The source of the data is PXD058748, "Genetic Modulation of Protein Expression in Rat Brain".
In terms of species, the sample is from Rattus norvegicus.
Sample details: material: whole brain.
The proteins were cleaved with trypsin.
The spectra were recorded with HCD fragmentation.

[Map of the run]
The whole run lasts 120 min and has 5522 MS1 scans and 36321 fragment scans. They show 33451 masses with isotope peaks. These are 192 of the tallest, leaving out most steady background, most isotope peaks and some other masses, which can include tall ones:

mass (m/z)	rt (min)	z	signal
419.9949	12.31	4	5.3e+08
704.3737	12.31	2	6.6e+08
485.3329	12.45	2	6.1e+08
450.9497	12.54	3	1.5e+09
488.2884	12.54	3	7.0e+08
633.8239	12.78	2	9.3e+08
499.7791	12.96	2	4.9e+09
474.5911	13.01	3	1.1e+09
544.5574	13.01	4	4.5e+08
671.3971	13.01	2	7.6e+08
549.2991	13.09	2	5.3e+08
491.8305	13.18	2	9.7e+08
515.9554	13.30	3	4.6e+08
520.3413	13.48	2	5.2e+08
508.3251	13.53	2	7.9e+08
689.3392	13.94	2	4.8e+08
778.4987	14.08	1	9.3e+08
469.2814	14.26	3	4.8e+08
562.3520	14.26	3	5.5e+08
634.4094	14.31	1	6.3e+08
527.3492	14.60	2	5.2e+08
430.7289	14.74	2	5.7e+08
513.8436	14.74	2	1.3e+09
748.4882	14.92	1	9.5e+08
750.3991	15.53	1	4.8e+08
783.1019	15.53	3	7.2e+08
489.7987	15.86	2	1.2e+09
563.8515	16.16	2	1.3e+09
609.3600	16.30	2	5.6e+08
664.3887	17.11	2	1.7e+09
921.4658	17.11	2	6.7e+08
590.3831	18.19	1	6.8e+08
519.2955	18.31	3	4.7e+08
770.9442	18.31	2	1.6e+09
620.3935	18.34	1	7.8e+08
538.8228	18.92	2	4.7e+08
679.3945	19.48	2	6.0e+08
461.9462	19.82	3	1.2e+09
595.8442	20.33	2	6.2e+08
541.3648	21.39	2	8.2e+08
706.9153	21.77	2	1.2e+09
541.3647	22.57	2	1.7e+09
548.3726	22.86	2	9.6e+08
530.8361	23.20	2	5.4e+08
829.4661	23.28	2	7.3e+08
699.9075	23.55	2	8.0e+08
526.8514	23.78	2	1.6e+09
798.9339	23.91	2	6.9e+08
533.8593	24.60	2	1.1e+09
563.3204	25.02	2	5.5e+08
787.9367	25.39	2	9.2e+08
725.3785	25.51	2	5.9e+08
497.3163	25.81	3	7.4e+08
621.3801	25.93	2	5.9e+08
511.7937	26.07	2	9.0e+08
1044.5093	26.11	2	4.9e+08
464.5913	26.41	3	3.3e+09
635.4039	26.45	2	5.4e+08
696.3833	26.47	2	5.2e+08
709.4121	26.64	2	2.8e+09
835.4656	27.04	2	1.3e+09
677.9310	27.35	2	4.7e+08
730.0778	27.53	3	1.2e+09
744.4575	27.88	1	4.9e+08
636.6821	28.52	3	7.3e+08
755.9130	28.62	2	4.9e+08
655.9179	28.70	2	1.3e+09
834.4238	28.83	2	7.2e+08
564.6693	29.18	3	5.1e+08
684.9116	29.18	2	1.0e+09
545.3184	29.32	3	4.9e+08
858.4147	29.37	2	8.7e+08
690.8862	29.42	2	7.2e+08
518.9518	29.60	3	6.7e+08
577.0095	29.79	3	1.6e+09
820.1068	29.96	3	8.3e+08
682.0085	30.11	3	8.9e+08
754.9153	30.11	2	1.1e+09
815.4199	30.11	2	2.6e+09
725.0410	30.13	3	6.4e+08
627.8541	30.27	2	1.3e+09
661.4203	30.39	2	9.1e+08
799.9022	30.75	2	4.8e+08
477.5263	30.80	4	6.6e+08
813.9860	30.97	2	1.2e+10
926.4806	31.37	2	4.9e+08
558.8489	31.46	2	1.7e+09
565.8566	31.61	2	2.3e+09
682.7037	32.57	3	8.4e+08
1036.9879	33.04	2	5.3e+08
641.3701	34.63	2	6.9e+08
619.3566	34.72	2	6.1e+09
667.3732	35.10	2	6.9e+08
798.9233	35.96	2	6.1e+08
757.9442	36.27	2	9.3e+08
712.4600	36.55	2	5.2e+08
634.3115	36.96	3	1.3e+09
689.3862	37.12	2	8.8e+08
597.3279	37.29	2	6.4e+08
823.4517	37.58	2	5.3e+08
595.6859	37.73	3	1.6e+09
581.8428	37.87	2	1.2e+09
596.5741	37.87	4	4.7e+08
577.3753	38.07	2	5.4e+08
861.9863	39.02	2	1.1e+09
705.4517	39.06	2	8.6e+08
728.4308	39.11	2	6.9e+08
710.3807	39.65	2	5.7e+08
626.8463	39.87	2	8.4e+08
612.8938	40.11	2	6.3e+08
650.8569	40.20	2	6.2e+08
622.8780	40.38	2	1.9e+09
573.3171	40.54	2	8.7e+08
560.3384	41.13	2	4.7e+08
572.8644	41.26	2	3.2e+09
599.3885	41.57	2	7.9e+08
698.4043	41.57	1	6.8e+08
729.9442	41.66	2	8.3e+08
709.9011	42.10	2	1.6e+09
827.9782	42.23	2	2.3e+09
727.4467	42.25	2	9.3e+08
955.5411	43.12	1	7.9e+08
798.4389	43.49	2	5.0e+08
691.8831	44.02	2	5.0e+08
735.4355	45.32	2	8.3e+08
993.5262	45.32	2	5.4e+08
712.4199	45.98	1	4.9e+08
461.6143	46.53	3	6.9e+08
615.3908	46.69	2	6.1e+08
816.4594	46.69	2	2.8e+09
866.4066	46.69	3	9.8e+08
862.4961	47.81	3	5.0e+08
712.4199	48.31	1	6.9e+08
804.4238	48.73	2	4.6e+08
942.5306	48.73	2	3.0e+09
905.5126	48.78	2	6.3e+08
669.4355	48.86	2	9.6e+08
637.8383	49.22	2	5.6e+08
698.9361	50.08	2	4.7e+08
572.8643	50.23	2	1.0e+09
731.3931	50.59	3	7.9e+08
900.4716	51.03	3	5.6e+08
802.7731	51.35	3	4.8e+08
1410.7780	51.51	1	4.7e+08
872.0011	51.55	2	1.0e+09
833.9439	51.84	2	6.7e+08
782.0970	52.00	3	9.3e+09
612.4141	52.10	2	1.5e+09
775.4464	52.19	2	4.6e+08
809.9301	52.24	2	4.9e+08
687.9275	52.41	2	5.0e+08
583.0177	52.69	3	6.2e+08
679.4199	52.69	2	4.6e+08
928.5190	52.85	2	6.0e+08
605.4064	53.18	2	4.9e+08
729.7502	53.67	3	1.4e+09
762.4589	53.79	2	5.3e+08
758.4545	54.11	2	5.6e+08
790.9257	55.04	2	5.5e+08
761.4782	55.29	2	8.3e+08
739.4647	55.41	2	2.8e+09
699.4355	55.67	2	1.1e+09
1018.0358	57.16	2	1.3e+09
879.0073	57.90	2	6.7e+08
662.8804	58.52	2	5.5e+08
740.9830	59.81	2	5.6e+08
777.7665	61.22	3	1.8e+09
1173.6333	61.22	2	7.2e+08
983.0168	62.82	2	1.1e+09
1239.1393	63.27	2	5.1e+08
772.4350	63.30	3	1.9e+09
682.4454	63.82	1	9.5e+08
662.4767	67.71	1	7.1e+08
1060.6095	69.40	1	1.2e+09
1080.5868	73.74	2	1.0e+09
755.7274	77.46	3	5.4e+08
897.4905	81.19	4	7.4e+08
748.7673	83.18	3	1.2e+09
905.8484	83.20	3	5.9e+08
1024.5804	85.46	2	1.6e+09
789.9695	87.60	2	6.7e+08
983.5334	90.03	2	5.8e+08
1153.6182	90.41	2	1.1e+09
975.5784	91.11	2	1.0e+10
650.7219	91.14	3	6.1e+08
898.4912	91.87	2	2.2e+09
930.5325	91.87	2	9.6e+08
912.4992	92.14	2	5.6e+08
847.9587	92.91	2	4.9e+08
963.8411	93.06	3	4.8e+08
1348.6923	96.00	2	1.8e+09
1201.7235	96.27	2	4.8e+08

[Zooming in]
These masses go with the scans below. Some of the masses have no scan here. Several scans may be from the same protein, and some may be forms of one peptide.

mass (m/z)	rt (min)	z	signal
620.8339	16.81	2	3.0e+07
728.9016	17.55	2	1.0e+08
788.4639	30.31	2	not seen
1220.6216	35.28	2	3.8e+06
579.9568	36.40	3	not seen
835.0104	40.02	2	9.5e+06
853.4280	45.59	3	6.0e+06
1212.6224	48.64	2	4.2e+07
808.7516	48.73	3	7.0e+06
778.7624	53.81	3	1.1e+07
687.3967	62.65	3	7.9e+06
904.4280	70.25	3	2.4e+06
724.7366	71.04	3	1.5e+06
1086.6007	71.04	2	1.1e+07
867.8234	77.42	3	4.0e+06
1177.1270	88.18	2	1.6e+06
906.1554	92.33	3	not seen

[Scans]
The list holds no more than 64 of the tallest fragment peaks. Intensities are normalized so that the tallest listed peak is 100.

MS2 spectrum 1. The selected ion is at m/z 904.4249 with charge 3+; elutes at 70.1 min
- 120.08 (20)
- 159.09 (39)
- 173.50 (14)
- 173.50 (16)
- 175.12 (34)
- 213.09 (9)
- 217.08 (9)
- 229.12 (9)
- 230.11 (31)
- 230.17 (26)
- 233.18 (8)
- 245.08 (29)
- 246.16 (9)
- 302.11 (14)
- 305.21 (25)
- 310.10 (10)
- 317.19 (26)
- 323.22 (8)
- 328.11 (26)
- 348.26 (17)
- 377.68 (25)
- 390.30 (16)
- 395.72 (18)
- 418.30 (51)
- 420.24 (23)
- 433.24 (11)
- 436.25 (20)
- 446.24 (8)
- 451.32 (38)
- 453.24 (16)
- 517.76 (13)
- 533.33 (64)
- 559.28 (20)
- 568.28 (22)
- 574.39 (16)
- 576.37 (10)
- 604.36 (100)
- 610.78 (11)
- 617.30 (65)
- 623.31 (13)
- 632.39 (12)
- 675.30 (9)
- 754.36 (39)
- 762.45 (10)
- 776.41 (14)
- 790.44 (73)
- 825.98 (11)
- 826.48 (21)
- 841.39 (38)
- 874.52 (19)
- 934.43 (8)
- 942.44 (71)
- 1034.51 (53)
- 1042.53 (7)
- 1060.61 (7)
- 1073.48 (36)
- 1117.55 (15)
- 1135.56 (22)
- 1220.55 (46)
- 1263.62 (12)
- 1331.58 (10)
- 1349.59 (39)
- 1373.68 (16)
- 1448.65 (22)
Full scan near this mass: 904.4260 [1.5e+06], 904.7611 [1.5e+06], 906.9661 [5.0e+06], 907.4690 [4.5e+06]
Peak assignments: 175.12 = y1; 246.16 = y2; 317.19 = y3; 446.24 = y4; 617.30 = y6; 754.36 = y7; 377.68 = y7++; 841.39 = y8; 942.44 = y9; 1073.48 = y10; 1220.55 = y11; 610.78 = y11++; 1349.59 = y12; 675.30 = y12++; 1448.65 = y13; 418.30 = b1; 533.33 = b2; 604.36 = b3; 790.44 = b4; 1034.51 = b6; 1135.56 = b7; 1263.62 = b8; 1331.58 = y12-H2O; 1117.55 = b7-H2O; 390.30 = a1; 576.37 = a3; 762.45 = a4; 217.08 = int DE-CO; 229.12 = int VE; 230.11 = int TQ; 245.08 = int DE; 302.11 = int WD; 120.08 = immonium F; 159.09 = immonium W; 305.21 = intact tag
Proposed sequence: [TMTpro]-LDAWDETQVEFMTSHGNEAAR (confident, 99%)

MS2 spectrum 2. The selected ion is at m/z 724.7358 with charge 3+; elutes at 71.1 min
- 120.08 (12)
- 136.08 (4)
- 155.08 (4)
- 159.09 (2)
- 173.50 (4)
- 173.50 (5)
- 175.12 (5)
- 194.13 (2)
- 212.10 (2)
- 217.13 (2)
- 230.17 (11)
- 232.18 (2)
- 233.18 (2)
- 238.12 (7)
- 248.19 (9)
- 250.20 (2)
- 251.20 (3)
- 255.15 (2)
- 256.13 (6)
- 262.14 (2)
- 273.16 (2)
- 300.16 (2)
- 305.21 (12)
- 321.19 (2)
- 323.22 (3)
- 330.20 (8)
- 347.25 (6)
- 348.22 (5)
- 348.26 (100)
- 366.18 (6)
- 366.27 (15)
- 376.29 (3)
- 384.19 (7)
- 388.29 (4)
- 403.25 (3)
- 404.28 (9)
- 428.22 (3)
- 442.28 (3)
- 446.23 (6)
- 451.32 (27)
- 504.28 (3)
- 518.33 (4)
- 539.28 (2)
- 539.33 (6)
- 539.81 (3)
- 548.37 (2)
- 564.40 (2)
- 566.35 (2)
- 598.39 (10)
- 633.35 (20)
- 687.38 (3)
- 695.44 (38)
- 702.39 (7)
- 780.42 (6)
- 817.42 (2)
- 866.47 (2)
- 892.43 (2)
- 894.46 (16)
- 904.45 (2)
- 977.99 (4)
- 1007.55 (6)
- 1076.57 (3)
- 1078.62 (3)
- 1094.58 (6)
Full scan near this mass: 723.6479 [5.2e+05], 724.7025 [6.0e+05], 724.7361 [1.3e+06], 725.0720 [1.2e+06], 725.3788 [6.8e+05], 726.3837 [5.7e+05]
Peak assignments: 451.32 = y1; 598.39 = y2; 695.44 = y3; 348.22 = y3++; 1078.62 = y7; 539.81 = y7++; 404.28 = b1; 518.33 = b2; 633.35 = b3; 780.42 = b4; 894.46 = b5; 1007.55 = b6; 1094.58 = b7; 1076.57 = b7-H2O; 376.29 = a1; 866.47 = a5; 238.12 = int PGT-H2O; 256.13 = int PGT; 384.19 = int PGTQ; 120.08 = immonium F; 305.21 = intact tag
Proposed sequence: [TMTpro]-VNDFNLSPGTQPFK[TMTpro] (confident, 99%)

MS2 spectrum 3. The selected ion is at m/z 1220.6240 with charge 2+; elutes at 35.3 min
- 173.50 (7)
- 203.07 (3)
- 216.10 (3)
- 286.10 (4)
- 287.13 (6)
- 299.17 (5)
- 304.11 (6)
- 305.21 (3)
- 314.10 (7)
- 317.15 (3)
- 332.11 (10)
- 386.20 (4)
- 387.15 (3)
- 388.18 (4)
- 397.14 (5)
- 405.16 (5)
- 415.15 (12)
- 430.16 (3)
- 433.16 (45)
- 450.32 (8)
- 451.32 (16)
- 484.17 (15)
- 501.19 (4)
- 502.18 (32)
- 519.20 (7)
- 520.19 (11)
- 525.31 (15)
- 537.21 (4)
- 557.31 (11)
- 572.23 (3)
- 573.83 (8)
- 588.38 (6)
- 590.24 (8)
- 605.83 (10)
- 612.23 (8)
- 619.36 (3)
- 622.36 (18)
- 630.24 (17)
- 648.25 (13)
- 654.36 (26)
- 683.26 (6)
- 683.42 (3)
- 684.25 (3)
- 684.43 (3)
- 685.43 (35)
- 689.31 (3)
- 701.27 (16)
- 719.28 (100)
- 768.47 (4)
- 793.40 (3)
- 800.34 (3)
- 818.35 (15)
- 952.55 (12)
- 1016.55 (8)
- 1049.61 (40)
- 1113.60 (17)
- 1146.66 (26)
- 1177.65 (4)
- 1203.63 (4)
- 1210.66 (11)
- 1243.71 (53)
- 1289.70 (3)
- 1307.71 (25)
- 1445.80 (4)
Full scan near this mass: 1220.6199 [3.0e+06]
Peak assignments: 451.32 = y1; 588.38 = y2; 685.43 = y3; 1016.55 = y6; 1113.60 = y7; 1210.66 = y8; 1307.71 = y9; 332.11 = b3; 433.16 = b4; 520.19 = b5; 648.25 = b6; 719.28 = b7; 818.35 = b8; 768.47 = y4-CH4SO; 952.55 = y6-CH4SO; 1049.61 = y7-CH4SO; 1146.66 = y8-CH4SO; 1243.71 = y9-CH4SO; 1289.70 = y9-H2O; 1445.80 = y11-CH4SO; 314.10 = b3-H2O; 415.15 = b4-H2O; 502.18 = b5-H2O; 630.24 = b6-H2O; 701.27 = b7-H2O; 800.34 = b8-H2O; 304.11 = a3; 405.16 = a4; 203.07 = int SD; 216.10 = int SQ; 287.13 = int SQA; 299.17 = int QAV; 317.15 = int TSQ; 386.20 = int SQAV; 388.18 = int TSQA; 305.21 = intact tag
Proposed sequence: [Acetyl]-SSDTSQAVITTPPPPSM[Oxidation]PHK[TMTpro] (confident, 99%)

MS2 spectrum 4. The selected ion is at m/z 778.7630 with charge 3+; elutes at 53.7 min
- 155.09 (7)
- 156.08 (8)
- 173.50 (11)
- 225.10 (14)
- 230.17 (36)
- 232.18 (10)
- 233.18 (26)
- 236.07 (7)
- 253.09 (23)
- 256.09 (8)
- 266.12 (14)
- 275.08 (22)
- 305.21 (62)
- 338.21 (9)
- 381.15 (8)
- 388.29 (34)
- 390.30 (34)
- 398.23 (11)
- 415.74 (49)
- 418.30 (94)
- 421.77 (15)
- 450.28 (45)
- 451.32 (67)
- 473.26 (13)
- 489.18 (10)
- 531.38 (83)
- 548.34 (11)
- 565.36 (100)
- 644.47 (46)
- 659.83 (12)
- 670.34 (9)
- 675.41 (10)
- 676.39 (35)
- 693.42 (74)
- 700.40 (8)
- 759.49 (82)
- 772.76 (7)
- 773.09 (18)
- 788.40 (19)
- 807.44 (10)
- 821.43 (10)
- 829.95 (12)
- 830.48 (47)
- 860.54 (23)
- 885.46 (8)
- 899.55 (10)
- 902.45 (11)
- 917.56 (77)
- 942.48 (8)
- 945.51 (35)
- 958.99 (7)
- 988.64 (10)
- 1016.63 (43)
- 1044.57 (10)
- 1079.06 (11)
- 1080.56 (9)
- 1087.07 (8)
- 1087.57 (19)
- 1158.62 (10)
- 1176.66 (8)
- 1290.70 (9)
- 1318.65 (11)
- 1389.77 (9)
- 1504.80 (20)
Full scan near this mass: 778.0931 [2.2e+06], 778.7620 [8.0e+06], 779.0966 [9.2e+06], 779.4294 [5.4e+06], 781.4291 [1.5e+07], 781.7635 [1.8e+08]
Peak assignments: 451.32 = y1; 565.36 = y2; 693.42 = y3; 830.48 = y4; 415.74 = y4++; 945.51 = y5; 473.26 = y5++; 1044.57 = y6; 1158.62 = y7; 1318.65 = y8; 659.83 = y8++; 788.40 = y11++; 902.45 = y13++; 958.99 = y14++; 418.30 = b1; 531.38 = b2; 644.47 = b3; 759.49 = b4; 860.54 = b5; 917.56 = b6; 1016.63 = b7; 1176.66 = b8; 1290.70 = b9; 1389.77 = b10; 1504.80 = b11; 821.43 = b12++; 885.46 = b13++; 942.48 = b14++; 548.34 = y2-NH3; 675.41 = y3-H2O; 676.39 = y3-NH3; 899.55 = b6-H2O; 390.30 = a1; 988.64 = a7; 772.76 = precursor-H2O+++; 773.09 = precursor-NH3+++; 225.10 = int DH-CO; 253.09 = int DH; 266.12 = int HQ; 275.08 = int C[Carbamidomethyl]N; 381.15 = int DHQ; 489.18 = int C[Carbamidomethyl]NVD; 305.21 = intact tag
Proposed sequence: [TMTpro]-LLLDTGVC[Carbamidomethyl]NVDHQNK[TMTpro] (confident, 99%)

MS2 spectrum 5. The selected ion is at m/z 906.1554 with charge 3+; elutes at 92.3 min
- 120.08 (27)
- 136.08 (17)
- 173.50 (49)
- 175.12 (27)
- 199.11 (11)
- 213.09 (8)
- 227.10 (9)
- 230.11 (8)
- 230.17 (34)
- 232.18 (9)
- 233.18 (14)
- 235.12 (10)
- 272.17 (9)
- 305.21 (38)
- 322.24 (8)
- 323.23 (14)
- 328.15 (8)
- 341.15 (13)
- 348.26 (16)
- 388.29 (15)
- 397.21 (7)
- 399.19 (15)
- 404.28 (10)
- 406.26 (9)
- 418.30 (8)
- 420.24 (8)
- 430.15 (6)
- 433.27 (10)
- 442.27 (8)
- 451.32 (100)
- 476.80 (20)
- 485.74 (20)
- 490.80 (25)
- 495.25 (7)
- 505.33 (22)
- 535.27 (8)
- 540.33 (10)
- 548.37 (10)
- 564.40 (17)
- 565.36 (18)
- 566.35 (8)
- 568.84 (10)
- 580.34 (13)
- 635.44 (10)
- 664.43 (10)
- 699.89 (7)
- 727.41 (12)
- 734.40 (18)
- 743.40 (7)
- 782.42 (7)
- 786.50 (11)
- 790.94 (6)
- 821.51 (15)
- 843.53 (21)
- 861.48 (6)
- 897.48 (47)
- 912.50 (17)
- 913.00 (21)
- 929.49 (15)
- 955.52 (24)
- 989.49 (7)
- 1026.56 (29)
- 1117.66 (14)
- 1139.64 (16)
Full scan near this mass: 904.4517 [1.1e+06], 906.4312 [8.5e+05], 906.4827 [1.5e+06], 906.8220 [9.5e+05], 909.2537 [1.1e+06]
Peak assignments: 451.32 = y1; 566.35 = y2; 782.42 = y4; 929.49 = y5; 433.27 = b1; 580.34 = b2; 727.41 = b3; 955.52 = b5; 1026.56 = b6; 1139.64 = b7; 328.15 = int PTE; 399.19 = int PTEA; 120.08 = immonium F; 305.21 = intact tag
Proposed sequence: [TMTpro]-QFFLDAIHPTEAIFSEDK[TMTpro] (confident, 99%)

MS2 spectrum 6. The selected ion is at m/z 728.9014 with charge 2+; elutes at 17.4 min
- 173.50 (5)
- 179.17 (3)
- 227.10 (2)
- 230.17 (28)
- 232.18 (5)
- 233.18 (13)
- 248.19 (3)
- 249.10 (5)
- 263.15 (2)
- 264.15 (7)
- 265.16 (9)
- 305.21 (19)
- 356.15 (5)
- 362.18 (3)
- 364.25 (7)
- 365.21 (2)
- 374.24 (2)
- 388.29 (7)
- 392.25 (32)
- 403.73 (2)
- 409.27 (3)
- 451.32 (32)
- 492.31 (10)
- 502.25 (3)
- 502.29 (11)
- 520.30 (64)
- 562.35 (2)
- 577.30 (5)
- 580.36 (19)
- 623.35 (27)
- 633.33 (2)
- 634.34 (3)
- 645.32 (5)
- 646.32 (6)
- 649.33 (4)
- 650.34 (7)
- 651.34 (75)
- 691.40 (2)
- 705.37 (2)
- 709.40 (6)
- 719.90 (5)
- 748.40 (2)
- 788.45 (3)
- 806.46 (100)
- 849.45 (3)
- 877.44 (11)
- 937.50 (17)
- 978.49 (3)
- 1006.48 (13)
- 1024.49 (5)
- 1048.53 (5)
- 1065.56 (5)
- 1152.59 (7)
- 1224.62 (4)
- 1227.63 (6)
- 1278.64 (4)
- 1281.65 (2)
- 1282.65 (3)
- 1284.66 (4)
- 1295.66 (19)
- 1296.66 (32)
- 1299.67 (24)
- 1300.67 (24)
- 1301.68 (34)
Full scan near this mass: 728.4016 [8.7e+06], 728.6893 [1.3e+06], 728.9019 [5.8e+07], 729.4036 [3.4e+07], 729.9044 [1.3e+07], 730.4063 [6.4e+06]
Peak assignments: 451.32 = y1; 580.36 = y2; 709.40 = y3; 806.46 = y4; 403.73 = y4++; 937.50 = y5; 1065.56 = y6; 392.25 = b1; 520.30 = b2; 651.34 = b3; 748.40 = b4; 877.44 = b5; 1006.48 = b6; 562.35 = y2-H2O; 691.40 = y3-H2O; 788.45 = y4-H2O; 1048.53 = y6-NH3; 502.29 = b2-H2O; 633.33 = b3-H2O; 364.25 = a1; 492.31 = a2; 623.35 = a3; 849.45 = a5; 978.49 = a6; 719.90 = precursor-H2O++; 227.10 = int PE; 356.15 = int PEE; 305.21 = intact tag
Proposed sequence: [TMTpro]-SQMPEEK[TMTpro] (confident, 99%)

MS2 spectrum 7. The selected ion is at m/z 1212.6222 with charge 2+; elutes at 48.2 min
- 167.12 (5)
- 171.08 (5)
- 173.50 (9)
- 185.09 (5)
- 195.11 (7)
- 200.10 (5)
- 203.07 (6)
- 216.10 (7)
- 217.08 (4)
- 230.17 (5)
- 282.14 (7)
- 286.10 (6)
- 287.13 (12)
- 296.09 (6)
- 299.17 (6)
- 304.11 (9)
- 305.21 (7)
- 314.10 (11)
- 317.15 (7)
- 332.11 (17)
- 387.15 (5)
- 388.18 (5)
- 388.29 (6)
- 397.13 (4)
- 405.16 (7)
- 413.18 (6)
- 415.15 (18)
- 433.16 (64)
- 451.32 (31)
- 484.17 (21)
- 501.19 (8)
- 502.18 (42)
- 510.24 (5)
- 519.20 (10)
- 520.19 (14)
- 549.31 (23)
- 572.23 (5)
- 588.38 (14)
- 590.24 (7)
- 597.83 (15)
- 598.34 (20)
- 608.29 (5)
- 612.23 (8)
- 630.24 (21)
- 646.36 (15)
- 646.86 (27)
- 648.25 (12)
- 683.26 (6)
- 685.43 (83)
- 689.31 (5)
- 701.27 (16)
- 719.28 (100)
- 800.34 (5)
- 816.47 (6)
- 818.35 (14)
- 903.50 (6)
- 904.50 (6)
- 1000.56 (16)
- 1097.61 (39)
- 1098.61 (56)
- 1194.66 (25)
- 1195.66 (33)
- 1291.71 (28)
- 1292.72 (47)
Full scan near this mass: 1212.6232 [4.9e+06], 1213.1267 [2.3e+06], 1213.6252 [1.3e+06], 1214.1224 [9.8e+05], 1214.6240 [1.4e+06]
Against scan 3, the neutral mass is about 16.00 Da lighter. Recurring here: scan 3's b4, b5, b6, b7, b8, y1, y2 and y3. Moved by the same mass: that scan's y6 to 1000.56, y7 to 1097.61, y8 to 1194.66, y9 to 1291.71.
Peak assignments: 451.32 = y1; 588.38 = y2; 685.43 = y3; 816.47 = y4; 903.50 = y5; 1000.56 = y6; 1097.61 = y7; 1194.66 = y8; 1291.71 = y9; 217.08 = b2; 332.11 = b3; 433.16 = b4; 520.19 = b5; 648.25 = b6; 719.28 = b7; 818.35 = b8; 314.10 = b3-H2O; 415.15 = b4-H2O; 502.18 = b5-H2O; 630.24 = b6-H2O; 701.27 = b7-H2O; 800.34 = b8-H2O; 304.11 = a3; 405.16 = a4; 167.12 = int PP-CO; 185.09 = int PS; 195.11 = int PP; 200.10 = int QA; 203.07 = int SD; 216.10 = int SQ; 282.14 = int PPS; 287.13 = int SQA; 299.17 = int QAV; 317.15 = int TSQ; 388.18 = int TSQA; 413.18 = int PPSM; 510.24 = int PPPSM; 305.21 = intact tag; 904.50 = y5 isotope; 1195.66 = y8 isotope
Proposed sequence: [Acetyl]-SSDTSQAVITTPPPPSMPHK[TMTpro] (confident, 99%)

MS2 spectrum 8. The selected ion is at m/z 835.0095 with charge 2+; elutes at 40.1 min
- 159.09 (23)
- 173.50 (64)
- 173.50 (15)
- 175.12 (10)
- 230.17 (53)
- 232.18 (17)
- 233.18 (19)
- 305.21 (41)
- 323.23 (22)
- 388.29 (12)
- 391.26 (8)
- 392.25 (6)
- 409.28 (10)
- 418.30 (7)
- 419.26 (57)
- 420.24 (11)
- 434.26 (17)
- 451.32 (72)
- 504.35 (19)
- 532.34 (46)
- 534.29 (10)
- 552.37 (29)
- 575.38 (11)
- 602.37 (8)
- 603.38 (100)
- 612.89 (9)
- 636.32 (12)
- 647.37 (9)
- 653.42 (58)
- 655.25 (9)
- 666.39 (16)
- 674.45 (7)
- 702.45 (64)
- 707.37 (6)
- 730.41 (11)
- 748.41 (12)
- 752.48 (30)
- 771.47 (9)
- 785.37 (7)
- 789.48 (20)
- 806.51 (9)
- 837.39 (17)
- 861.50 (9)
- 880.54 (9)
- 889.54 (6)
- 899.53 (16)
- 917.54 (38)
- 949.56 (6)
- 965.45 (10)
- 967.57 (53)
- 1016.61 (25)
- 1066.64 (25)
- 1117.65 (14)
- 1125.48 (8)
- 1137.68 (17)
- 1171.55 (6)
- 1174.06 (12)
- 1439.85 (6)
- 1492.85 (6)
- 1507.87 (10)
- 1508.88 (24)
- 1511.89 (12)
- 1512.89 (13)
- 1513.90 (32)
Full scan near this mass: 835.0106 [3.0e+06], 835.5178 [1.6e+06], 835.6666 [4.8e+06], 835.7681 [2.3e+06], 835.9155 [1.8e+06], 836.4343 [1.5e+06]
Peak assignments: 451.32 = y1; 552.37 = y2; 653.42 = y3; 752.48 = y4; 880.54 = y5; 967.57 = y6; 1066.64 = y7; 1137.68 = y8; 419.26 = b1; 532.34 = b2; 603.38 = b3; 702.45 = b4; 789.48 = b5; 917.54 = b6; 1016.61 = b7; 1117.65 = b8; 949.56 = y6-H2O; 771.47 = b5-H2O; 899.53 = b6-H2O; 391.26 = a1; 504.35 = a2; 575.38 = a3; 674.45 = a4; 889.54 = a6; 305.21 = intact tag
Proposed sequence: [TMTpro]-NLAVSQVTTK[TMTpro] (confident, 99%)

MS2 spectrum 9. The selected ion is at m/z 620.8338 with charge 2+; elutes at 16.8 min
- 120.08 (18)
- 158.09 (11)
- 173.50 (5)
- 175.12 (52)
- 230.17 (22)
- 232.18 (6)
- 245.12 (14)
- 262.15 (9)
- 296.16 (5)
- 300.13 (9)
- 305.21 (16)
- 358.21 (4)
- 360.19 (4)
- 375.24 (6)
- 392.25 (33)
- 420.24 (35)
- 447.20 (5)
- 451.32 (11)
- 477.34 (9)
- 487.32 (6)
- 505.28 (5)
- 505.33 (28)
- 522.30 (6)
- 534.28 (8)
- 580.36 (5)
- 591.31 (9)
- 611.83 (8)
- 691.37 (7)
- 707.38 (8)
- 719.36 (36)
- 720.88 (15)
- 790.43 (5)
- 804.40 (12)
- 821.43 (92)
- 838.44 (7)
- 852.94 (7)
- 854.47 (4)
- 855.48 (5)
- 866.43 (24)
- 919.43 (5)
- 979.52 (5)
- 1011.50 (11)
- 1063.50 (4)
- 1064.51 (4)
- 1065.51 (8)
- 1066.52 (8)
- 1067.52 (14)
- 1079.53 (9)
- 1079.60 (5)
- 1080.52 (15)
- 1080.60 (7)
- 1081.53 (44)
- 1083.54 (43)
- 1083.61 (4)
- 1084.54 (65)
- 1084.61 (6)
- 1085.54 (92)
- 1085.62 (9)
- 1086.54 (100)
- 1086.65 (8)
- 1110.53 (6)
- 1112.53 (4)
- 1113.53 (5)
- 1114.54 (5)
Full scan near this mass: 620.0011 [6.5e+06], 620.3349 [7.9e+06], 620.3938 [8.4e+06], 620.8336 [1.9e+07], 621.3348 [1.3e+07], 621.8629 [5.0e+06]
Peak assignments: 175.12 = y1; 262.15 = y2; 375.24 = y3; 522.30 = y4; 707.38 = y6; 821.43 = y7; 420.24 = b1; 534.28 = b2; 591.31 = b3; 719.36 = b4; 866.43 = b5; 979.52 = b6; 158.09 = y1-NH3; 245.12 = y2-NH3; 358.21 = y3-NH3; 505.28 = y4-NH3; 804.40 = y7-NH3; 392.25 = a1; 691.37 = a4; 838.44 = a5; 611.83 = precursor-H2O++; 300.13 = int NGQ; 447.20 = int NGQF; 120.08 = immonium F; 305.21 = intact tag
Proposed sequence: [TMTpro]-DNGQFLSR (confident, 99%)

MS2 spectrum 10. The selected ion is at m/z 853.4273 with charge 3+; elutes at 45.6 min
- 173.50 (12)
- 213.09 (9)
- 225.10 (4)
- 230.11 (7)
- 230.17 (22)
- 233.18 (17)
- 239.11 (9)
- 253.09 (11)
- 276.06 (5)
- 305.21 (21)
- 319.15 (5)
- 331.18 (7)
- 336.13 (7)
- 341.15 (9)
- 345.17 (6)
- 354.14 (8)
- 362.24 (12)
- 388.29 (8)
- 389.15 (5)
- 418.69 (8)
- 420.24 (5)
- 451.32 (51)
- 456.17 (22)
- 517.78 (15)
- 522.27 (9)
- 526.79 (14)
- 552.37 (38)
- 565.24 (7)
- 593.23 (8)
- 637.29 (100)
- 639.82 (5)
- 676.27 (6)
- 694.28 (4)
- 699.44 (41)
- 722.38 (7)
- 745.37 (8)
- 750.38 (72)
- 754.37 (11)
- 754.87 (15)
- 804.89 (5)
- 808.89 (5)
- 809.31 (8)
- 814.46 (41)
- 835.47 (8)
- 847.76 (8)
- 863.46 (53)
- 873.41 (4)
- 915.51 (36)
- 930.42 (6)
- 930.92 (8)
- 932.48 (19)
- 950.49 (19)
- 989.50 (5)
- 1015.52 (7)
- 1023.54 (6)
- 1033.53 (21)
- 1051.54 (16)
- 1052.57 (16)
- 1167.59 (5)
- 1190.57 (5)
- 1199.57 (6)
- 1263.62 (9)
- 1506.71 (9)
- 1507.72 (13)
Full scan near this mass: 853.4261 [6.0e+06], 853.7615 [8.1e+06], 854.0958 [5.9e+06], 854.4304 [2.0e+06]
Peak assignments: 451.32 = y1; 552.37 = y2; 699.44 = y3; 814.46 = y4; 915.51 = y5; 1052.57 = y6; 526.79 = y6++; 1167.59 = y7; 1507.72 = y10; 754.37 = y10++; 804.89 = y11++; 362.24 = b1; 522.27 = b2; 637.29 = b3; 750.38 = b4; 863.46 = b5; 950.49 = b6; 1051.54 = b7; 1263.62 = b9; 1506.71 = b11; 930.42 = b14++; 517.78 = y6-H2O++; 639.82 = y8-NH3++; 745.37 = y10-H2O++; 932.48 = b6-H2O; 1033.53 = b7-H2O; 722.38 = a4; 835.47 = a5; 1023.54 = a7; 847.76 = precursor-NH3+++; 213.09 = int PD; 225.10 = int DH-CO; 239.11 = int HT; 253.09 = int DH; 276.06 = int C[Carbamidomethyl]D; 336.13 = int DHT-H2O; 341.15 = int PDQ; 354.14 = int DHT; 389.15 = int C[Carbamidomethyl]DL; 456.17 = int PDQD; 593.23 = int PDQDH; 694.28 = int PDQDHT; 305.21 = intact tag; 754.87 = y10++ isotope; 930.92 = b14++ isotope
Proposed sequence: [TMTpro]-GC[Carbamidomethyl]DLISTPDQDHTDFTK[TMTpro] (confident, 99%)

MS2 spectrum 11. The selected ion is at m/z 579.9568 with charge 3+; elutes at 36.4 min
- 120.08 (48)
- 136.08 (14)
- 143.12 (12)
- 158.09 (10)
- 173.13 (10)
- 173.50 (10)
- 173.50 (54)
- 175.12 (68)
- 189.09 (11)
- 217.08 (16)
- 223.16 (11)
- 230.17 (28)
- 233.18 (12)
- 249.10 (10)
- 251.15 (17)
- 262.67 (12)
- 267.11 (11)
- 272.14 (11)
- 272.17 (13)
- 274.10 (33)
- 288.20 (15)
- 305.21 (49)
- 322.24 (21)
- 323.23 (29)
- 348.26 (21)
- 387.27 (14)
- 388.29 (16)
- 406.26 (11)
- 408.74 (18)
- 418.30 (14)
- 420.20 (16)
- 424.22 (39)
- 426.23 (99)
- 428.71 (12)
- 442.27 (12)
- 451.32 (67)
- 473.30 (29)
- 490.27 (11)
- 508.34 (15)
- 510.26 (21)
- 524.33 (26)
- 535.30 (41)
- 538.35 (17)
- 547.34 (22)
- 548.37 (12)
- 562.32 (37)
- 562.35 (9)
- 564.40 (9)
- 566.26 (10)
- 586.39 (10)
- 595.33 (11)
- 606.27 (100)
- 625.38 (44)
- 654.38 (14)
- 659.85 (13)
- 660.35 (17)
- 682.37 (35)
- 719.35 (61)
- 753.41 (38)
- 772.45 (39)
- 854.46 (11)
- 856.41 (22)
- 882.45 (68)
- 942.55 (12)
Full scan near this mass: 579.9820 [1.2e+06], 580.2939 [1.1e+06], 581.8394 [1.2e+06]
Peak assignments: 175.12 = y1; 420.20 = y3; 606.27 = y5; 719.35 = y6; 856.41 = y7; 428.71 = y7++; 406.26 = b1; 535.30 = b2; 682.37 = b3; 753.41 = b4; 882.45 = b5; 510.26 = b6++; 158.09 = y1-NH3; 272.14 = y2-NH3; 654.38 = a3; 854.46 = a5; 120.08 = immonium F; 305.21 = intact tag
Proposed sequence: [TMTpro]-TEFAEHLGEMNR (confident, 99%)

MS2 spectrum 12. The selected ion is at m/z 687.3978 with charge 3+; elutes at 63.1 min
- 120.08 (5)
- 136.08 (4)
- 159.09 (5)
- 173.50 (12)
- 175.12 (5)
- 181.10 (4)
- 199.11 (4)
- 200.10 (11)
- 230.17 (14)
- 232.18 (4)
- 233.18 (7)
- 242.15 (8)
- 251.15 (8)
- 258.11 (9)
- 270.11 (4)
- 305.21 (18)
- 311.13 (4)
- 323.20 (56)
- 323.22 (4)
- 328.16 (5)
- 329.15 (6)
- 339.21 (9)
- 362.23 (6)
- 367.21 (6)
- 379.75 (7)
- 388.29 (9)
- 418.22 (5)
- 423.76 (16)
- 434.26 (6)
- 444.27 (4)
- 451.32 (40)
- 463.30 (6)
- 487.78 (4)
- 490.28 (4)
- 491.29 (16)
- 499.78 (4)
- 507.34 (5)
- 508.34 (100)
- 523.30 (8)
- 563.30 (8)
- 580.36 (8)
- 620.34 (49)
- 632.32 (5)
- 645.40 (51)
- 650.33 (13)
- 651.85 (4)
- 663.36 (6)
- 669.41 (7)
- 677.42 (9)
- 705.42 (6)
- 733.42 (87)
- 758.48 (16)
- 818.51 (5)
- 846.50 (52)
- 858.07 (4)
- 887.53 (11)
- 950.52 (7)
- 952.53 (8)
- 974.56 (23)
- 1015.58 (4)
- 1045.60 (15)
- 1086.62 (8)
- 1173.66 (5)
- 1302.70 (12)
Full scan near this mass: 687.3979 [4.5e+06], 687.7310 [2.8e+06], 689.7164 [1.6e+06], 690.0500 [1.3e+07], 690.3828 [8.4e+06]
Peak assignments: 451.32 = y1; 508.34 = y2; 645.40 = y3; 323.20 = y3++; 758.48 = y4; 379.75 = y4++; 887.53 = y5; 444.27 = y5++; 1015.58 = y6; 1086.62 = y7; 491.29 = b1; 620.34 = b2; 733.42 = b3; 846.50 = b4; 974.56 = b5; 1045.60 = b6; 1173.66 = b7; 1302.70 = b8; 499.78 = y6-NH3++; 463.30 = a1; 705.42 = a3; 818.51 = a4; 200.10 = int QA; 242.15 = int IQ; 251.15 = int LH; 258.11 = int QE; 311.13 = int AQE-H2O; 328.16 = int QAQ; 329.15 = int AQE; 159.09 = immonium W; 305.21 = intact tag
Proposed sequence: [TMTpro]-WELIQAQELHGK[TMTpro] (confident, 99%)

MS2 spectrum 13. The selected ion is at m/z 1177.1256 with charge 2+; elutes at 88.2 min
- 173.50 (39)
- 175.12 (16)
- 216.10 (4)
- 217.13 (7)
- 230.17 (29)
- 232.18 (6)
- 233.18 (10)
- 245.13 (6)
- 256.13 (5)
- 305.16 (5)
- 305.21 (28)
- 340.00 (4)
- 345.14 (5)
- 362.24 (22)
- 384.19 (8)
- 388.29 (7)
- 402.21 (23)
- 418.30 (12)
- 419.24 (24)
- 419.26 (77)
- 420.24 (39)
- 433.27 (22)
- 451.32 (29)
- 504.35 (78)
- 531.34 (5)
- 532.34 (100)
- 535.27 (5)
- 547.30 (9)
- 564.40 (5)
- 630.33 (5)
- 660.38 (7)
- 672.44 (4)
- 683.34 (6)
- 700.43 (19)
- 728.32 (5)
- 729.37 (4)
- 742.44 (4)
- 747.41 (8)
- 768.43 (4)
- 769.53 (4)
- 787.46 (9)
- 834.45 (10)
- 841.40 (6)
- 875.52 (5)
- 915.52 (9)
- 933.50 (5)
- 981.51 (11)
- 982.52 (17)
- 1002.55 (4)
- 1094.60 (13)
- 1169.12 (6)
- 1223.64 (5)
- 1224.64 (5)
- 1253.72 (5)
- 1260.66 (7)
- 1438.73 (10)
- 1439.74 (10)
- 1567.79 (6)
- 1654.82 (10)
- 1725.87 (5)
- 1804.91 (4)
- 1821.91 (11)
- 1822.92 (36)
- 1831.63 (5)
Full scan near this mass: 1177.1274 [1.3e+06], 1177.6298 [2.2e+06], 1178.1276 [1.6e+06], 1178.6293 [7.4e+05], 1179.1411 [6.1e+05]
Peak assignments: 175.12 = y1; 419.24 = y3; 547.30 = y4; 660.38 = y5; 747.41 = y6; 834.45 = y7; 981.51 = y8; 1094.60 = y9; 1223.64 = y10; 1438.73 = y12; 1821.91 = y16; 362.24 = b1; 419.26 = b2; 532.34 = b3; 700.43 = b5; 787.46 = b6; 915.52 = b7; 1002.55 = b8; 305.16 = y2-NH3; 402.21 = y3-NH3; 504.35 = a3; 672.44 = a5; 216.10 = int SQ; 217.13 = int PF-CO; 245.13 = int PF; 256.13 = int PAS; 345.14 = int SQE; 384.19 = int PASQ; 305.21 = intact tag; 1224.64 = y10 isotope; 1439.74 = y12 isotope
Proposed sequence: [TMTpro]-GGLPASQSQEIFSSLQPFR (confident, 99%)

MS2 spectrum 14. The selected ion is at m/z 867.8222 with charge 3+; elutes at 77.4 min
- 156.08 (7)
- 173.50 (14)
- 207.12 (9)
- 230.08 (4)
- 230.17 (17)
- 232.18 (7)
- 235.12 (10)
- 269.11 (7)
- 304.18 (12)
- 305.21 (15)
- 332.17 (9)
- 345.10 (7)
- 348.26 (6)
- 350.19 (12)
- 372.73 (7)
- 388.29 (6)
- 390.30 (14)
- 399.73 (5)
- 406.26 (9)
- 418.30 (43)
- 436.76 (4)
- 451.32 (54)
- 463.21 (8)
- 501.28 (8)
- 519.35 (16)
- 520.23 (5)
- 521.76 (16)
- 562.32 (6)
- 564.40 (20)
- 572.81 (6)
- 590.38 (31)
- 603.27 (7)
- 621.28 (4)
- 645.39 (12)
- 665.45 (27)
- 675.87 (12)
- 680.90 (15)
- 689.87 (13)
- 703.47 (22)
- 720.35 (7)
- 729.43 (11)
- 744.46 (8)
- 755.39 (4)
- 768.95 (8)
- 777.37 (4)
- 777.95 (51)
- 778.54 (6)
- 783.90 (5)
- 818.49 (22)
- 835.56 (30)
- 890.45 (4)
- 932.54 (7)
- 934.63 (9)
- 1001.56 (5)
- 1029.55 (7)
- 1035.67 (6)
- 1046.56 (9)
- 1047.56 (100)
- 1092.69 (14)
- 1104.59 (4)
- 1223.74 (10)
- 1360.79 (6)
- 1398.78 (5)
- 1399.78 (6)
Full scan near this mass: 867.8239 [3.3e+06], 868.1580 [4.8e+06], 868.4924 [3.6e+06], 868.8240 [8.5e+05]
Peak assignments: 451.32 = y1; 564.40 = y2; 665.45 = y3; 778.54 = y4; 835.56 = y5; 934.63 = y6; 1035.67 = y7; 1092.69 = y8; 1223.74 = y9; 1360.79 = y10; 680.90 = y10++; 729.43 = y11++; 777.95 = y12++; 418.30 = b1; 519.35 = b2; 590.38 = b3; 703.47 = b4; 818.49 = b5; 932.54 = b7; 1047.56 = b8; 689.87 = b11++; 755.39 = b12++; 783.90 = b13++; 768.95 = y12-H2O++; 1029.55 = b8-H2O; 390.30 = a1; 207.12 = int PH-CO; 230.08 = int DGG; 235.12 = int PH; 269.11 = int HM; 332.17 = int PPH; 345.10 = int DGGD; 463.21 = int PPHM; 520.23 = int PPHMG; 621.28 = int PPHMGT; 305.21 = intact tag
Proposed sequence: [TMTpro]-ITALDGGDPPHMGTVGLTIK[TMTpro] (confident, 99%)

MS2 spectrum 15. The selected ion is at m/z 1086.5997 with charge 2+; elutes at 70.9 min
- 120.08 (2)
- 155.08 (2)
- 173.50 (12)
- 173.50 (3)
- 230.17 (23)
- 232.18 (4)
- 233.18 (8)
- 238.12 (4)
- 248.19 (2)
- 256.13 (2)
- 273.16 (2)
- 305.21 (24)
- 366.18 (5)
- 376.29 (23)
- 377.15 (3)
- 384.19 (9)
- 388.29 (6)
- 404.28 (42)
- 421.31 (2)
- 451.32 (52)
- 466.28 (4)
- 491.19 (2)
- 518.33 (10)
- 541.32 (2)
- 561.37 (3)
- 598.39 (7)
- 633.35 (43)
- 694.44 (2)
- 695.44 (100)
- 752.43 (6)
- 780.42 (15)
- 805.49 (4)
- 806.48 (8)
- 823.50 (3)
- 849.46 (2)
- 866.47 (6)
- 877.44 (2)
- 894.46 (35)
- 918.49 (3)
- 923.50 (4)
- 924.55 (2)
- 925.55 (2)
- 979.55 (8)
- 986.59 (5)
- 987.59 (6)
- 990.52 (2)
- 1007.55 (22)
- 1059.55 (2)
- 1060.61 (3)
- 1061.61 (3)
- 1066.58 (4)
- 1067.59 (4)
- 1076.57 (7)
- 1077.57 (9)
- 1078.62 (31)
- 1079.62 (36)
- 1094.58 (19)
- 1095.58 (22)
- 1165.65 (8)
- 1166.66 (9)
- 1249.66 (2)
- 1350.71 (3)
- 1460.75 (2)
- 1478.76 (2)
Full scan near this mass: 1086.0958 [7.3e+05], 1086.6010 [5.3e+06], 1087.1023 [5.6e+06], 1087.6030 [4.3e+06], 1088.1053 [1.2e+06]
Same neutral mass as scan 2, in a different charge state and at about the same time. Recurring here: that scan's b4, b5, b6, b7, y1, y2, y3 and y7.
Peak assignments: 451.32 = y1; 598.39 = y2; 695.44 = y3; 823.50 = y4; 924.55 = y5; 1078.62 = y7; 1165.65 = y8; 404.28 = b1; 518.33 = b2; 633.35 = b3; 780.42 = b4; 894.46 = b5; 1007.55 = b6; 1094.58 = b7; 805.49 = y4-H2O; 806.48 = y4-NH3; 1060.61 = y7-H2O; 877.44 = b5-NH3; 990.52 = b6-NH3; 1076.57 = b7-H2O; 1460.75 = b11-NH3; 376.29 = a1; 752.43 = a4; 866.47 = a5; 979.55 = a6; 1066.58 = a7; 155.08 = int PG; 238.12 = int PGT-H2O; 256.13 = int PGT; 377.15 = int NDF; 384.19 = int PGTQ; 491.19 = int NDFN; 120.08 = immonium F; 305.21 = intact tag; 925.55 = y5 isotope; 1061.61 = y7-H2O isotope; 1067.59 = a7 isotope; 1077.57 = b7-H2O isotope; 1079.62 = y7 isotope; 1095.58 = b7 isotope; 1166.66 = y8 isotope
Proposed sequence: [TMTpro]-VNDFNLSPGTQPFK[TMTpro] (confident, 99%)

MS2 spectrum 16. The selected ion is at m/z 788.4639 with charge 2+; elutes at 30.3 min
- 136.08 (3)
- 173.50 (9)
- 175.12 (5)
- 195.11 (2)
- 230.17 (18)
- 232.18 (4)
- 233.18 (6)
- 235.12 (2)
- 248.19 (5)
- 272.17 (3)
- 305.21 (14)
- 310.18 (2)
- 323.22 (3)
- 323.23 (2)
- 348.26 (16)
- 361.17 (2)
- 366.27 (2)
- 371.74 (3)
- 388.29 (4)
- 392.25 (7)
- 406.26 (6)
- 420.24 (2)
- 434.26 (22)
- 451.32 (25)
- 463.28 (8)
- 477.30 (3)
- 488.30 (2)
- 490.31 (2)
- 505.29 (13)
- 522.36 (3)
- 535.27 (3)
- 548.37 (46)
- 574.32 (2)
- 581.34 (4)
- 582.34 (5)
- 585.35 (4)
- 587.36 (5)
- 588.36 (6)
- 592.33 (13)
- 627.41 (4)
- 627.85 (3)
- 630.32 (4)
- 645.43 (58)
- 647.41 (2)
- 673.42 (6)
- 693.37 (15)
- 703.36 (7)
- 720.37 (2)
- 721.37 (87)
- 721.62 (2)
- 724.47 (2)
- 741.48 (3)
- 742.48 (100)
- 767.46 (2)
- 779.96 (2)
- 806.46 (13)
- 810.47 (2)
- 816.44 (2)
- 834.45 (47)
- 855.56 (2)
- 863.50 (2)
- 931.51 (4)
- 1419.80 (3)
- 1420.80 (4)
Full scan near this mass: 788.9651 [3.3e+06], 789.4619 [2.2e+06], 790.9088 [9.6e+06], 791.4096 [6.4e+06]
Peak assignments: 451.32 = y1; 548.37 = y2; 645.43 = y3; 742.48 = y4; 371.74 = y4++; 855.56 = y5; 434.26 = b1; 505.29 = b2; 592.33 = b3; 721.37 = b4; 834.45 = b5; 931.51 = b6; 627.41 = y3-H2O; 724.47 = y4-H2O; 574.32 = b3-H2O; 703.36 = b4-H2O; 816.44 = b5-H2O; 406.26 = a1; 477.30 = a2; 693.37 = a4; 806.46 = a5; 195.11 = int PP; 305.21 = intact tag
Proposed sequence: [TMTpro]-EASEIPPPK[TMTpro] (confident, 99%)

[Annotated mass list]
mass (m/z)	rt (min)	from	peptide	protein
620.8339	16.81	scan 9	[TMTpro]-DNGQFLSR	Adap1
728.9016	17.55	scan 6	[TMTpro]-SQMPEEK[TMTpro]	Atp2b2
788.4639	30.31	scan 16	[TMTpro]-EASEIPPPK[TMTpro]	Prrc2b
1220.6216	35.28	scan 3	[Acetyl]-SSDTSQAVITTPPPPSM[Oxidation]PHK[TMTpro]	Add3
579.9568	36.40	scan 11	[TMTpro]-TEFAEHLGEMNR	Syne2
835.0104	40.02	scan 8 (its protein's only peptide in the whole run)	[TMTpro]-NLAVSQVTTK[TMTpro]	B4galnt1 (rests on one peptide)
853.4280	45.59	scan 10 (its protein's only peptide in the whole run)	[TMTpro]-GC[Carbamidomethyl]DLISTPDQDHTDFTK[TMTpro]	Tpk1 (rests on one peptide)
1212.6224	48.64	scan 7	[Acetyl]-SSDTSQAVITTPPPPSMPHK[TMTpro]	Add3
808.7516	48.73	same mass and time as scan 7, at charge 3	[Acetyl]-SSDTSQAVITTPPPPSMPHK[TMTpro]	Add3
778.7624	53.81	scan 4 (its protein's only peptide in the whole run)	[TMTpro]-LLLDTGVC[Carbamidomethyl]NVDHQNK[TMTpro]	Kank4 (rests on one peptide)
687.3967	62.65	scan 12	[TMTpro]-WELIQAQELHGK[TMTpro]	Syne2
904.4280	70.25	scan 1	[TMTpro]-LDAWDETQVEFMTSHGNEAAR	Adap1
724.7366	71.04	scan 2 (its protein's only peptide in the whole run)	[TMTpro]-VNDFNLSPGTQPFK[TMTpro]	Eif2a (rests on one peptide)
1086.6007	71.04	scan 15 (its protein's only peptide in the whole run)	[TMTpro]-VNDFNLSPGTQPFK[TMTpro]	Eif2a (rests on one peptide)
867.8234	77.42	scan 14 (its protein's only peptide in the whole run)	[TMTpro]-ITALDGGDPPHMGTVGLTIK[TMTpro]	Pcdh19 (rests on one peptide)
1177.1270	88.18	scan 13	[TMTpro]-GGLPASQSQEIFSSLQPFR	Prrc2b
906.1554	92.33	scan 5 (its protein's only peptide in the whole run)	[TMTpro]-QFFLDAIHPTEAIFSEDK[TMTpro]	Bbx (rests on one peptide)

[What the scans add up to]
- Scans 1 and 9: 2 peptides of ArfGAP with dual PH domains 1 (Adap1, A0A8I5ZRW6). These scans cover residues 112-132 and 192-199 of its 424 residues.
- Scans 11 and 12: 2 peptides of Nesprin-2 (Syne2, A0A8I5ZNW6). These scans cover residues 5136-5147 and 6555-6566 of its 6900 residues.
- Scans 13 and 16: 2 peptides of Proline-rich coiled-coil 2B (Prrc2b, D3ZZ51). These scans cover residues 1061-1069 and 1989-2007 of its 2240 residues.